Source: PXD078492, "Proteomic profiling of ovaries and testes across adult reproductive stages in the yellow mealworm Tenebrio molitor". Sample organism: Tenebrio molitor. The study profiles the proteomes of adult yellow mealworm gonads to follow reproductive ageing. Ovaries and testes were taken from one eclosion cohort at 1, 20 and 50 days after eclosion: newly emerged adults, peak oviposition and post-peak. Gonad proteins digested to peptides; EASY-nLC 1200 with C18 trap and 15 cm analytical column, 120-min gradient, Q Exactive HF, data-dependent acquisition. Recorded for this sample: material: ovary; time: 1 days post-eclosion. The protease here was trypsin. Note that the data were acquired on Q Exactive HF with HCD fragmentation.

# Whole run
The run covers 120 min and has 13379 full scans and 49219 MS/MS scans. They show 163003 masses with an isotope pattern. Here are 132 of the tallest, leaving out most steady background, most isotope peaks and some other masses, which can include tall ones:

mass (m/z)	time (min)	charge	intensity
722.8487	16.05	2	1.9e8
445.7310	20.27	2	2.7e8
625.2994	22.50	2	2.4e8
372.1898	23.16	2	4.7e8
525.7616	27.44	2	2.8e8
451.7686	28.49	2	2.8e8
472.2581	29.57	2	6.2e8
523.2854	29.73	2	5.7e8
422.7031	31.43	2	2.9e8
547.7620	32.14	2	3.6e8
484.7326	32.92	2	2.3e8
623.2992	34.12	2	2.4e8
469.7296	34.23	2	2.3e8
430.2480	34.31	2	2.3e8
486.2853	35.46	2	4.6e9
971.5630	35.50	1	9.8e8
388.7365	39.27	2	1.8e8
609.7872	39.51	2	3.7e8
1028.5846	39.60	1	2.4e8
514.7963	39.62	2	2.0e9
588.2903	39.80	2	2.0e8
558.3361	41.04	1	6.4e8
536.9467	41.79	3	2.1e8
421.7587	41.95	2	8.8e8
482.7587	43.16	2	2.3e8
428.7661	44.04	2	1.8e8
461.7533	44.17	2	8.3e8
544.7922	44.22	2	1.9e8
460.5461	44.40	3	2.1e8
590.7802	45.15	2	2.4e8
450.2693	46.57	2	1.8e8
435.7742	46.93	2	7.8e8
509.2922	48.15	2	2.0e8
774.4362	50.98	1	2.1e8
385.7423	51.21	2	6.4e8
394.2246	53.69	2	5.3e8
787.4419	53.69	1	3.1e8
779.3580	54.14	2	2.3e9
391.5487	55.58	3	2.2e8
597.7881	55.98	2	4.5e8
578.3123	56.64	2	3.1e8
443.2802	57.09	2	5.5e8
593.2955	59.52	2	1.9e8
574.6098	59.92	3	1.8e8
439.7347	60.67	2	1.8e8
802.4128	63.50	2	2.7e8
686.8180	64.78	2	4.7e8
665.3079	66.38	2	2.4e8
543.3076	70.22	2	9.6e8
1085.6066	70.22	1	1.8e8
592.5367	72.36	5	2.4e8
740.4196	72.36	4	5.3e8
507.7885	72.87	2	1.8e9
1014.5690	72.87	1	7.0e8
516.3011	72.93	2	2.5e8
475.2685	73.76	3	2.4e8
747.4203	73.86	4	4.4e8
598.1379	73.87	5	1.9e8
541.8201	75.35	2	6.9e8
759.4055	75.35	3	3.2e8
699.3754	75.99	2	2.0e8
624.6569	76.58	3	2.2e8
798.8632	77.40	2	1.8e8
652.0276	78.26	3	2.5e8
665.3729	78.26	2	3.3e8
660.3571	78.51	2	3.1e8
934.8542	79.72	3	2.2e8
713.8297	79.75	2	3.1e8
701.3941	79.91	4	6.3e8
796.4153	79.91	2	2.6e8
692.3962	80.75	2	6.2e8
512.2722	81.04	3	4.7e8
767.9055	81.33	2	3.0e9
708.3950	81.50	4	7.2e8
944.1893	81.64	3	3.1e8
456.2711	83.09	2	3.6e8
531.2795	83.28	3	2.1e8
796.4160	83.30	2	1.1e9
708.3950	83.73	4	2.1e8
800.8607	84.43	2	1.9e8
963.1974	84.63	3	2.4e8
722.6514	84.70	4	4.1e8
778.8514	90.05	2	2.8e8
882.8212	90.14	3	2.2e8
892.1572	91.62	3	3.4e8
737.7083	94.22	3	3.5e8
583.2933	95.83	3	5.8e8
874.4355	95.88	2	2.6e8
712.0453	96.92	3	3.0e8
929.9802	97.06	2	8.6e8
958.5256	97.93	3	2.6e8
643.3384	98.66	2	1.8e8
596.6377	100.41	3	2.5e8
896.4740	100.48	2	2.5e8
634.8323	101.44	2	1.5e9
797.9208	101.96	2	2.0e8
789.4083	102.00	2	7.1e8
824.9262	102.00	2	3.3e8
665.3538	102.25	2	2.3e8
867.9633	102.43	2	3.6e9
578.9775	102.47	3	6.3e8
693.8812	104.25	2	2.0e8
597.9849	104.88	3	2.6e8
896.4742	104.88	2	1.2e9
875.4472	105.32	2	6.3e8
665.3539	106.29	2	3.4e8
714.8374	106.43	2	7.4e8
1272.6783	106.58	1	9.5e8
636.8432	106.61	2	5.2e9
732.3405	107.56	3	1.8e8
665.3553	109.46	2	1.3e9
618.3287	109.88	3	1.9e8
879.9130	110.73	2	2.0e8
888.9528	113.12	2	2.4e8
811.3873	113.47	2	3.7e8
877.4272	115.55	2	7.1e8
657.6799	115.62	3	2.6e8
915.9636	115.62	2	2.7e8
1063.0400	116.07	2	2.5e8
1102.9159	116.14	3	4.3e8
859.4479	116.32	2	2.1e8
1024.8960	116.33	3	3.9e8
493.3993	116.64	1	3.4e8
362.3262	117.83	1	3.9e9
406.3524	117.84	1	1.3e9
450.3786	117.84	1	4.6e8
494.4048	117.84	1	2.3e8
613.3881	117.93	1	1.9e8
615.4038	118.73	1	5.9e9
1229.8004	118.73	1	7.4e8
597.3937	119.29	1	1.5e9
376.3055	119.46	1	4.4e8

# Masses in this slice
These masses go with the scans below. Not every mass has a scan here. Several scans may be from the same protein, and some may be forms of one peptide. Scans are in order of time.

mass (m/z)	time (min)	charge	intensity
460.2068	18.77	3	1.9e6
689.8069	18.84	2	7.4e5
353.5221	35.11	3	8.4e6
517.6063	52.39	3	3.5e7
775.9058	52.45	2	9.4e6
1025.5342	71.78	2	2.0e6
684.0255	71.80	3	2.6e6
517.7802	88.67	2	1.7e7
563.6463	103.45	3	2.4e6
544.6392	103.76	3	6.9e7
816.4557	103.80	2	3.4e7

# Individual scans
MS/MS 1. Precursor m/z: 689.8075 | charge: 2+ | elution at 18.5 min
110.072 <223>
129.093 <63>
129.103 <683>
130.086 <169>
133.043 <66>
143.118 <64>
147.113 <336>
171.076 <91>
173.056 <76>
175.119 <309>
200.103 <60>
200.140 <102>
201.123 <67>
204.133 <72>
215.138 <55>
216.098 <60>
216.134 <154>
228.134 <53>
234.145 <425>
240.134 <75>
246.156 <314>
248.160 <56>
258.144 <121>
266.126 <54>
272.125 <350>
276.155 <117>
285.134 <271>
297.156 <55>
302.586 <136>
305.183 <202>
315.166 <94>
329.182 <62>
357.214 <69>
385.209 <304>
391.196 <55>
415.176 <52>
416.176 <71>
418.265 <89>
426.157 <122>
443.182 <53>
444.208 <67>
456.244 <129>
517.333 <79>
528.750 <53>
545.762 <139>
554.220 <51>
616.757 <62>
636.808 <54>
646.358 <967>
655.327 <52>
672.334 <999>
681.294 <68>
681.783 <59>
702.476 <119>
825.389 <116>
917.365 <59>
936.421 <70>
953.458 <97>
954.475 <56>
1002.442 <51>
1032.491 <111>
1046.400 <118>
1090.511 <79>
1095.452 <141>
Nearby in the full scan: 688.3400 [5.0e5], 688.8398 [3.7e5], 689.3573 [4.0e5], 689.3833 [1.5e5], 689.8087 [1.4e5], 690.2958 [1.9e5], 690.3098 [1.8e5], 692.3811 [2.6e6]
Assignment: C[+57.0215]QHQFTDEVSK
Confidence in the match: 99%
Alternative assignments: -
Marked peaks: 110.072 = H immonium | 129.103 = y1-H2O | 130.086 = y1-NH3 | 133.043 = a1 | 147.113 = y1 | 216.134 = y2-H2O | 234.145 = y2 | 426.157 = b3 | 545.762 = y9 2+ | 554.220 = b4 | 616.757 = b10 2+ | 681.294 = p-NH3 2+ | 825.389 = y7 | 917.365 = b7 | 936.421 = y8-NH3 | 953.458 = y8 | 1046.400 = b8 | 1090.511 = y9

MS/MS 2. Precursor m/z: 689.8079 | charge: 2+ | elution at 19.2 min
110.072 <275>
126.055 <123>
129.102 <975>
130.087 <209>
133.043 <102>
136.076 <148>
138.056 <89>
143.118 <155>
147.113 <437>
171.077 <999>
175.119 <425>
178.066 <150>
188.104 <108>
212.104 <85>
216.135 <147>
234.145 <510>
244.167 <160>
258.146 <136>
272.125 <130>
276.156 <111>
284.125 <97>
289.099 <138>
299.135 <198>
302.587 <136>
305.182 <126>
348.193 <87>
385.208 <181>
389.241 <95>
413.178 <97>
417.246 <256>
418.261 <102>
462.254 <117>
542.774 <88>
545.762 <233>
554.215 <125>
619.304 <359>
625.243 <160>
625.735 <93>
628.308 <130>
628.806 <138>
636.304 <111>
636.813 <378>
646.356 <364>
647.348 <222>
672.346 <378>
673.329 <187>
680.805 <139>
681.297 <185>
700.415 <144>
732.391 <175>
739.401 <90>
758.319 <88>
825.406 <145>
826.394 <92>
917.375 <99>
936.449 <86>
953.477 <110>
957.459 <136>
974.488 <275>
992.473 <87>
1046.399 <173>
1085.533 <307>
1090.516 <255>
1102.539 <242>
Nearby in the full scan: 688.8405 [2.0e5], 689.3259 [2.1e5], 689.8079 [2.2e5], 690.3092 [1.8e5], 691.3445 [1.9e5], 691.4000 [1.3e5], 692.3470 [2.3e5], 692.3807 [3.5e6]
Same precursor as scan 1. Recurring here: that scan's b4, b8, y1, y2, y7, y9 and y9 2+.
Assignment: C[+57.0215]QHQFTDEVSK
Confidence in the match: 99%
Alternative assignments: -
Marked peaks: 110.072 = H immonium | 129.102 = y1-H2O | 130.087 = y1-NH3 | 133.043 = a1 | 147.113 = y1 | 216.135 = y2-H2O | 234.145 = y2 | 289.099 = b2 | 462.254 = y4 | 545.762 = y9 2+ | 554.215 = b4 | 680.805 = p-H2O 2+ | 681.297 = p-NH3 2+ | 825.406 = y7 | 1046.399 = b8 | 1090.516 = y9

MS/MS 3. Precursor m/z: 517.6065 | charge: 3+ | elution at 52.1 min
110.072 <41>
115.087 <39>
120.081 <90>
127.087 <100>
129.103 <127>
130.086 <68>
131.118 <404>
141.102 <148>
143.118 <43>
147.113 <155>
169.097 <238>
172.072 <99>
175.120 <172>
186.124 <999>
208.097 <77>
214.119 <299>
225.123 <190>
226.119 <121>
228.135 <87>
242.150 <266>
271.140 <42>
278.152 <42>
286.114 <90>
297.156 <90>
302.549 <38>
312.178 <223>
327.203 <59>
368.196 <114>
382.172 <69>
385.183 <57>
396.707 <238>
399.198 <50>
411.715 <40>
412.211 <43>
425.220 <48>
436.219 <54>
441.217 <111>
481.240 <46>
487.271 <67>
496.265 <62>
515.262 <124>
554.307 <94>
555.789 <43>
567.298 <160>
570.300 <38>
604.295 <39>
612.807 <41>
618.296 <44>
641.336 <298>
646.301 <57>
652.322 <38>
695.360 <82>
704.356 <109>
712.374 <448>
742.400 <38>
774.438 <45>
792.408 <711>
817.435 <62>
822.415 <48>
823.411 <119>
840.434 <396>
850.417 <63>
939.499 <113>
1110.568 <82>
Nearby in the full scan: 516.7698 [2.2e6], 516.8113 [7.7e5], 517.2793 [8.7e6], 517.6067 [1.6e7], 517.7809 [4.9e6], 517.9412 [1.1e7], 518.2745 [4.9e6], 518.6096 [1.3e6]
Assignment: NVLNGNVQASLEHR
Confidence in the match: 99%
Alternative assignments: -
Marked peaks: 110.072 = H immonium | 172.072 = int NG | 175.120 = y1 | 186.124 = a2 | 214.119 = b2 | 228.135 = int LN | 271.140 = int GNV | 286.114 = int NGN | 312.178 = y2 | 327.203 = b3 | 385.183 = int NGNV | 399.198 = int LNGN | 411.715 = y7-H2O 2+ | 412.211 = y7-NH3 2+ | 441.217 = y3 | 481.240 = b5-NH3 | 554.307 = y4 | 555.789 = y10 2+ | 604.295 = y11-NH3 2+ | 612.807 = y11 2+ | 641.336 = y5 | 712.374 = y6 | 822.415 = b8-NH3 | 823.411 = y7-NH3 | 840.434 = y7 | 939.499 = y8

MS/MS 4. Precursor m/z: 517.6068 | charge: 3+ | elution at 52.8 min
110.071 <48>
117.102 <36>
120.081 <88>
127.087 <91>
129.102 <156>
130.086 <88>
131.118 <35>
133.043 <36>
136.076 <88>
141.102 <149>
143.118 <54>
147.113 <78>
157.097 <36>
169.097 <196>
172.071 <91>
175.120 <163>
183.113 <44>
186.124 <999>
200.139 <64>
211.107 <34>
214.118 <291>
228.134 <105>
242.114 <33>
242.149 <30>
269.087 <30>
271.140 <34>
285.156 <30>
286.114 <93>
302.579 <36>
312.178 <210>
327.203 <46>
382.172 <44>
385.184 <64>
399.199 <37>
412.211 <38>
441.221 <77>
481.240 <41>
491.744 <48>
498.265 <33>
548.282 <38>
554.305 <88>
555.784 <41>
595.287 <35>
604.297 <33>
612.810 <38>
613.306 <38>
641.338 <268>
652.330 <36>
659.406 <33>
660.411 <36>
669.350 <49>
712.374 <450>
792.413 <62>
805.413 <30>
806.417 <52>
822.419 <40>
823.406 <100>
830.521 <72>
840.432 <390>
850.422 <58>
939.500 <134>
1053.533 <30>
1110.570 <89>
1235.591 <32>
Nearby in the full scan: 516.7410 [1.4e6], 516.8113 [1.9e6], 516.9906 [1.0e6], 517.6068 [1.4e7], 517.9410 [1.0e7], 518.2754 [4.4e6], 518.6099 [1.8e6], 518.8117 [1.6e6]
Same precursor as scan 3. Shared peaks include scan 3's y3, y4, y5, y6, y7, y8, y10 2+ and y11 2+.
Assignment: NVLNGNVQASLEHR
Confidence in the match: 99%
Alternative assignments: -
Marked peaks: 110.071 = H immonium | 172.071 = int NG | 175.120 = y1 | 186.124 = a2 | 200.139 = int LN-CO | 214.118 = b2 | 228.134 = int LN | 271.140 = int GNV | 285.156 = int LNG | 286.114 = int NGN | 312.178 = y2 | 327.203 = b3 | 385.184 = int NGNV | 399.199 = int LNGN | 412.211 = y7-NH3 2+ | 441.221 = y3 | 481.240 = b5-NH3 | 498.265 = b5 | 554.305 = y4 | 555.784 = y10 2+ | 595.287 = b6-NH3 | 604.297 = y11-NH3 2+ | 612.810 = y11 2+ | 613.306 = y11 2+ isotope | 641.338 = y5 | 669.350 = y12 2+ | 712.374 = y6 | 822.419 = b8-NH3 | 823.406 = y7-NH3 | 840.432 = y7 | 939.500 = y8 | 1053.533 = y9

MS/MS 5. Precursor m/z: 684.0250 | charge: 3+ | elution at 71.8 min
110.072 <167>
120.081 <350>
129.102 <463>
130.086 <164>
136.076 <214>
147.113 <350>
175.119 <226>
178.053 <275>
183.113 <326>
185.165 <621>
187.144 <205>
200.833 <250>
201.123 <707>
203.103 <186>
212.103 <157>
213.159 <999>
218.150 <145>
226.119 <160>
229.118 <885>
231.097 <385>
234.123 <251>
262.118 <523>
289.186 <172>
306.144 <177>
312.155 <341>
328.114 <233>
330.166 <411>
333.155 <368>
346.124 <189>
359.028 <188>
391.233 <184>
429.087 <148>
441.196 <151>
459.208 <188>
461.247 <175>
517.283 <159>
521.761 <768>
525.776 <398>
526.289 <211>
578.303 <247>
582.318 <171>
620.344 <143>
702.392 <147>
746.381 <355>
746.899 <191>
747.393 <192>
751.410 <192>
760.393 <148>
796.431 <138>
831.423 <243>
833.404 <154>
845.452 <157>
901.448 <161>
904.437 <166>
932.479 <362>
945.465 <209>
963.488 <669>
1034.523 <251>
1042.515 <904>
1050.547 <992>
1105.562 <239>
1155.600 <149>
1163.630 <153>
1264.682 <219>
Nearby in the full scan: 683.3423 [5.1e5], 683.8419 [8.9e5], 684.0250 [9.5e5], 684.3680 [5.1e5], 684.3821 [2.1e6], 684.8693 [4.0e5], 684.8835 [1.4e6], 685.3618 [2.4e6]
Assignment: IDTEVEVTLPNHHYLAAK
Confidence in the match: 99%
Alternative assignments: -
Marked peaks: 110.072 = H immonium | 129.102 = y1-H2O | 130.086 = y1-NH3 | 136.076 = Y immonium | 147.113 = y1 | 201.123 = a2 | 218.150 = y2 | 229.118 = b2 | 289.186 = y3 | 312.155 = b3-H2O | 328.114 = int DTE-H2O | 330.166 = b3 | 346.124 = int DTE | 441.196 = b4-H2O | 459.208 = b4 | 525.776 = y9 2+ | 582.318 = y10 2+ | 702.392 = y6 | 746.899 = y13 2+ | 796.431 = y14 2+ | 1050.547 = y9 | 1163.630 = y10 | 1264.682 = y11
Probable co-eluting peptide: NFAAPDSNVYIR, 2+, precursor 683.84. Ions: 175.119 = y1 | 262.118 = b2 | 333.155 = b3 | 751.410 = y6 | 963.488 = y8 | 1034.523 = y9 | 1105.562 = y10

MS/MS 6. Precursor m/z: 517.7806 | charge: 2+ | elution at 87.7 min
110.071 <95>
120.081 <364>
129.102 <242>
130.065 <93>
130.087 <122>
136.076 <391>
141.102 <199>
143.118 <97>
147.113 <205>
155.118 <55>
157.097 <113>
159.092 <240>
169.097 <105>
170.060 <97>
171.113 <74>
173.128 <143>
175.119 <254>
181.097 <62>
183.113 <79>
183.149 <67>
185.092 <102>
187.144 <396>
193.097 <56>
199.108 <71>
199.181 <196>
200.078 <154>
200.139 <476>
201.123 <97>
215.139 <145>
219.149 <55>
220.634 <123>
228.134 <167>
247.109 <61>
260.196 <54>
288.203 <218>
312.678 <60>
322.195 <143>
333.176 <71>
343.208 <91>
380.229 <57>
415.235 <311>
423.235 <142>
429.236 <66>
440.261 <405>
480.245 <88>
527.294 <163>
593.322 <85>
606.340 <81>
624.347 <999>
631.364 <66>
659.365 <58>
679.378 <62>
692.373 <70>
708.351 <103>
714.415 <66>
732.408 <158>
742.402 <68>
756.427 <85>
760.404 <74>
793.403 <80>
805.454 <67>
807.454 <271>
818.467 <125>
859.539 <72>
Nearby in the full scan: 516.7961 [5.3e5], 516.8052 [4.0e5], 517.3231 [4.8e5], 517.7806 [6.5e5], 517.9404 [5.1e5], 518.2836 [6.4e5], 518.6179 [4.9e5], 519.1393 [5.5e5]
Assignment: NLVDIFGEK
Confidence in the match: 90%
Alternative assignments: -
Marked peaks: 120.081 = F immonium | 129.102 = y1-H2O | 130.087 = y1-NH3 | 147.113 = y1 | 200.139 = a2 | 228.134 = b2 | 333.176 = y3 | 480.245 = y4 | 593.322 = y5 | 708.351 = y6

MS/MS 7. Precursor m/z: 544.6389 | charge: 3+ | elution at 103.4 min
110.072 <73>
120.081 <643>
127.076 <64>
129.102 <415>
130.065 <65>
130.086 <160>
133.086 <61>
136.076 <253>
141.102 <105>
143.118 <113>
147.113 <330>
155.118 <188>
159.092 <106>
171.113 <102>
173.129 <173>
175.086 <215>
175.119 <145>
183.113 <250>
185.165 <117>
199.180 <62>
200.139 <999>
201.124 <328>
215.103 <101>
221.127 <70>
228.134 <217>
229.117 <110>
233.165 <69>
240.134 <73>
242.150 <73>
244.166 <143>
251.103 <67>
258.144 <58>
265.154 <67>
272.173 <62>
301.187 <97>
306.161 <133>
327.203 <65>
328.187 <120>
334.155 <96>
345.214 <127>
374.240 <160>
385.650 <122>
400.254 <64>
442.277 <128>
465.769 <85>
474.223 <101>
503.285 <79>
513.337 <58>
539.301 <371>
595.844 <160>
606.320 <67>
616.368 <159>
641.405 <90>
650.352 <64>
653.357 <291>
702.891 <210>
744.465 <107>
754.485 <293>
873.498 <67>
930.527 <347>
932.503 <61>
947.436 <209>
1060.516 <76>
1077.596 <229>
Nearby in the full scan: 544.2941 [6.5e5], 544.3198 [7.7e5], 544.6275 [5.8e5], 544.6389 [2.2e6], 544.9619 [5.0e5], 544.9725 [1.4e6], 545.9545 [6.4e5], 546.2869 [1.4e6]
Compared with scan 6, this peptide measures about 597.35 Da heavier. The peaks in common include scan 6's b2 and y1. Moved by the same mass: scan 6's y3 to 930.527 (y9 here), y4 to 1077.596 (y10 here).
Assignment: NLVDIFGEKLEAGVK
Confidence in the match: 99%
Alternative assignments: -
Marked peaks: 120.081 = F immonium | 129.102 = y1-H2O | 130.086 = y1-NH3 | 147.113 = y1 | 200.139 = a2 | 201.124 = int DI-CO | 215.103 = int VD | 228.134 = b2 | 229.117 = int DI | 240.134 = int EK-H2O | 258.144 = int EK | 327.203 = b3 | 328.187 = int LVD | 374.240 = y4 | 465.769 = y9 2+ | 503.285 = y5 | 539.301 = y10 2+ | 595.844 = y11 2+ | 616.368 = y6 | 653.357 = y12 2+ | 702.891 = y13 2+ | 744.465 = y7 | 873.498 = y8 | 930.527 = y9 | 1077.596 = y10

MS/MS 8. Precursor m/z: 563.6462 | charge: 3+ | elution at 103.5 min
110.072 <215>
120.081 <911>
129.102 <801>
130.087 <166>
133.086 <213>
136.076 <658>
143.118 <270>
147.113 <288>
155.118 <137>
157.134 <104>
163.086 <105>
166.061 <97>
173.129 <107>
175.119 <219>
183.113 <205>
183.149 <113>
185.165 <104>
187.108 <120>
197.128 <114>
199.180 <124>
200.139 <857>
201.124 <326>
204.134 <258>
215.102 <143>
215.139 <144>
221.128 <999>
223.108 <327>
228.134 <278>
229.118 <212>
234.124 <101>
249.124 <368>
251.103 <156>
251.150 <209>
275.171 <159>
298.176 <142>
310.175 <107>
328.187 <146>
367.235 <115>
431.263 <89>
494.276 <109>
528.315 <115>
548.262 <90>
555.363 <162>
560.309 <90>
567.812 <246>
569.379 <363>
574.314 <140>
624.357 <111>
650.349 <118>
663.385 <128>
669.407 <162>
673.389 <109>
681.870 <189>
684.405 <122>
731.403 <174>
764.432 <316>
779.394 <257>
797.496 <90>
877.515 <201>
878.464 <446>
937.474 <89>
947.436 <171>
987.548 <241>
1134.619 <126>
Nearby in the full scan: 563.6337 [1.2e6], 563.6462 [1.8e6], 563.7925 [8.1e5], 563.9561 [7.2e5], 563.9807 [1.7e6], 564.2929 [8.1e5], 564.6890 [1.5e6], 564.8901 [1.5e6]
Assignment: NLVDIFGEKLE[+57.0215]AGVK
Confidence in the match: 25%
Alternative assignments: -
Marked peaks: 120.081 = F immonium | 129.102 = y1-H2O | 130.087 = y1-NH3 | 147.113 = y1 | 200.139 = a2 | 228.134 = b2 | 310.175 = b3-NH3 | 328.187 = int LVD | 494.276 = y9 2+ | 560.309 = y5 | 567.812 = y10 2+ | 624.357 = y11 2+ | 673.389 = y6 | 681.870 = y12 2+ | 731.403 = y13 2+ | 987.548 = y9 | 1134.619 = y10

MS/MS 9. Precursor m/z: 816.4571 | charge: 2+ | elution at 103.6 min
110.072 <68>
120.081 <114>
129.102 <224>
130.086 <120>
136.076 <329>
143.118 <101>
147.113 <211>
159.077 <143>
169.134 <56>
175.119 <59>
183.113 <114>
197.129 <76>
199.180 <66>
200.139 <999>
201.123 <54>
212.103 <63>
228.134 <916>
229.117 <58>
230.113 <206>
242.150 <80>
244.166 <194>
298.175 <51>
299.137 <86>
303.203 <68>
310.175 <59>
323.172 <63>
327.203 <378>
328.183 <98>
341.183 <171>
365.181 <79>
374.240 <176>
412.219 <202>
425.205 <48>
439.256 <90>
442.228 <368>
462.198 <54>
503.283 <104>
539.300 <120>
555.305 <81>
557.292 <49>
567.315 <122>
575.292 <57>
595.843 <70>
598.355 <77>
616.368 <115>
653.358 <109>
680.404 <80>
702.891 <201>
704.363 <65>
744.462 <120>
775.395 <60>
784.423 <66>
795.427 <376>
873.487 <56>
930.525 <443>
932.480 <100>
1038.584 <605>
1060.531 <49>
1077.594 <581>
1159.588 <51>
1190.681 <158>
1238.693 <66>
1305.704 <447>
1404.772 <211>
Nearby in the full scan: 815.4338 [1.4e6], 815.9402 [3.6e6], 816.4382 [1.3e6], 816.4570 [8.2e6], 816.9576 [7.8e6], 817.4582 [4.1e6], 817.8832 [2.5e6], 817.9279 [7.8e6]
The same neutral mass as scan 7, at another charge and at about the same time. Recurring here: that scan's y6, y7, y9, y10, y10 2+, y11 2+, y12 2+ and y13 2+.
Assignment: NLVDIFGEKLEAGVK
Confidence in the match: 99%
Alternative assignments: -
Marked peaks: 120.081 = F immonium | 129.102 = y1-H2O | 130.086 = y1-NH3 | 147.113 = y1 | 200.139 = a2 | 201.123 = int DI-CO | 228.134 = b2 | 229.117 = int DI | 303.203 = y3 | 310.175 = b3-NH3 | 327.203 = b3 | 374.240 = y4 | 425.205 = b4-NH3 | 442.228 = b4 | 503.283 = y5 | 539.300 = y10 2+ | 595.843 = y11 2+ | 598.355 = y6-H2O | 616.368 = y6 | 653.358 = y12 2+ | 702.891 = y13 2+ | 744.462 = y7 | 930.525 = y9 | 1077.594 = y10 | 1190.681 = y11 | 1305.704 = y12 | 1404.772 = y13

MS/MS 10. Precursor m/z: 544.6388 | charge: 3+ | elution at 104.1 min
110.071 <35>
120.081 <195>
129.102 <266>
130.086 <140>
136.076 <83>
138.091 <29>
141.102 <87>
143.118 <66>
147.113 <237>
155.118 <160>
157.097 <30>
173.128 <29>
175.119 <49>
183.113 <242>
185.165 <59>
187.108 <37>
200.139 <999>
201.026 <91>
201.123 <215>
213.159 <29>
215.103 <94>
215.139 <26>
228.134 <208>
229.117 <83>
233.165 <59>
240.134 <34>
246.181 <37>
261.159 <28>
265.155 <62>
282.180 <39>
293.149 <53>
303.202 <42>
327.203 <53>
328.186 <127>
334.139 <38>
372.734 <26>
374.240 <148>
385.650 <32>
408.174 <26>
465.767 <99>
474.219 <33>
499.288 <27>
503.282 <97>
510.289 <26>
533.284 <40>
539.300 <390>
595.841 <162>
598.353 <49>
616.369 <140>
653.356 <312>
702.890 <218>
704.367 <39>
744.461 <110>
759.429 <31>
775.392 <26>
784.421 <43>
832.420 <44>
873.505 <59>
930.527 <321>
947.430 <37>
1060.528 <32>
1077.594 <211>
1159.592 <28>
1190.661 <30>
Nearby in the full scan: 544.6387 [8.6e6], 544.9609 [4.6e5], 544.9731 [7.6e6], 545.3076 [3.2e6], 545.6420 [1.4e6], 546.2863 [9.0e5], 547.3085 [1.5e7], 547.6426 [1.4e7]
The same precursor as scan 7. Shared peaks include scan 7's y8, y9, y9 2+, y10, y10 2+, y11 2+, y12 2+ and y13 2+.
Assignment: NLVDIFGEKLEAGVK
Confidence in the match: 99%
Alternative assignments: -
Marked peaks: 120.081 = F immonium | 129.102 = y1-H2O | 130.086 = y1-NH3 | 147.113 = y1 | 157.097 = int GV | 185.165 = int LV-CO | 187.108 = int VD-CO | 200.139 = a2 | 201.123 = int DI-CO | 213.159 = int LV | 215.103 = int VD | 228.134 = b2 | 229.117 = int DI | 233.165 = int IF-CO | 246.181 = y2 | 261.159 = int IF | 303.202 = y3 | 327.203 = b3 | 328.186 = int LVD | 334.139 = int FGE | 372.734 = y7 2+ | 374.240 = y4 | 465.767 = y9 2+ | 503.282 = y5 | 539.300 = y10 2+ | 595.841 = y11 2+ | 598.353 = y6-H2O | 616.369 = y6 | 653.356 = y12 2+ | 702.890 = y13 2+ | 744.461 = y7 | 759.429 = y14 2+ | 873.505 = y8 | 930.527 = y9 | 1077.594 = y10

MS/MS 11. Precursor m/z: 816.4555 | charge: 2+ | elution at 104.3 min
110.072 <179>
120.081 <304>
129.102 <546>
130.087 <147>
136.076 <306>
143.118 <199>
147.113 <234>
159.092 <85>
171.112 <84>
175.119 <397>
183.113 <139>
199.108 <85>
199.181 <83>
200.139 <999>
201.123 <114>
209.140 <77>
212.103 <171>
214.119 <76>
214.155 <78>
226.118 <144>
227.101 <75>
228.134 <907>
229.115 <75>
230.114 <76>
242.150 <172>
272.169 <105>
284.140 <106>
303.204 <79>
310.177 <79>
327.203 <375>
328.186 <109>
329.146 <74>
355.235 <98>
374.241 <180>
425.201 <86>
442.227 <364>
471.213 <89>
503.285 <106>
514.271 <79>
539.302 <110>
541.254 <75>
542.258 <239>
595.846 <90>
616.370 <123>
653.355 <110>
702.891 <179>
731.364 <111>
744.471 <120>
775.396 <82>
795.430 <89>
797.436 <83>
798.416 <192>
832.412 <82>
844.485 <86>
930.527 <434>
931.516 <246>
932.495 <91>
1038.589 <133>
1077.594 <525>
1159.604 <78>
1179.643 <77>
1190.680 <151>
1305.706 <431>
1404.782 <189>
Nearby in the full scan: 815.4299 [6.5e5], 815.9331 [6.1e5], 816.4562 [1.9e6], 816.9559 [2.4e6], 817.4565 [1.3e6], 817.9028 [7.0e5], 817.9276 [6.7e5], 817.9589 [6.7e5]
The same neutral mass as scan 7, in a different charge state. Shared peaks include scan 7's y6, y7, y9, y10, y10 2+, y11 2+, y12 2+ and y13 2+.
Assignment: NLVDIFGEKLEAGVK
Confidence in the match: 99%
Alternative assignments: -
Marked peaks: 120.081 = F immonium | 129.102 = y1-H2O | 130.087 = y1-NH3 | 147.113 = y1 | 200.139 = a2 | 228.134 = b2 | 303.204 = y3 | 310.177 = b3-NH3 | 327.203 = b3 | 328.186 = int LVD | 374.241 = y4 | 425.201 = b4-NH3 | 442.227 = b4 | 503.285 = y5 | 539.302 = y10 2+ | 595.846 = y11 2+ | 616.370 = y6 | 653.355 = y12 2+ | 702.891 = y13 2+ | 744.471 = y7 | 930.527 = y9 | 1077.594 = y10 | 1190.680 = y11 | 1305.706 = y12 | 1404.782 = y13

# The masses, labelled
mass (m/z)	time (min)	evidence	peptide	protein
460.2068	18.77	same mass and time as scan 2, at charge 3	C[+57.0215]QHQFTDEVSK	Apolipophorin (A0A8J6LD42)
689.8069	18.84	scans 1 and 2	C[+57.0215]QHQFTDEVSK	Apolipophorin (A0A8J6LD42)
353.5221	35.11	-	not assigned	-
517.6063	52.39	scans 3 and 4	NVLNGNVQASLEHR	Apolipophorin (A0A8J6LD42)
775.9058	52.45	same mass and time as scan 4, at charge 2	NVLNGNVQASLEHR	Apolipophorin (A0A8J6LD42)
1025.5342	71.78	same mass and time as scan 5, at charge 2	IDTEVEVTLPNHHYLAAK	Apolipophorin (A0A8J6LD42)
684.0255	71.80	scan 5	IDTEVEVTLPNHHYLAAK	Apolipophorin (A0A8J6LD42)
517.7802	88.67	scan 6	NLVDIFGEK	Apolipophorin (A0A8J6LD42)
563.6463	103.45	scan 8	NLVDIFGEKLE[+57.0215]AGVK (only a guess)	Apolipophorin (A0A8J6LD42), if the peptide is right
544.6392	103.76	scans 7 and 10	NLVDIFGEKLEAGVK	Apolipophorin (A0A8J6LD42)
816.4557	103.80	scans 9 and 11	NLVDIFGEKLEAGVK	Apolipophorin (A0A8J6LD42)

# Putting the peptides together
- Scans 1, 2, 3, 4, 5, 6, 7, 9, 10 and 11: 5 peptides of Apolipophorin (GEV33_014302, A0A8J6LD42). These scans cover residues 1500-1543 and 1553-1566 of its 3355 residues. Scan 8 may belong here too.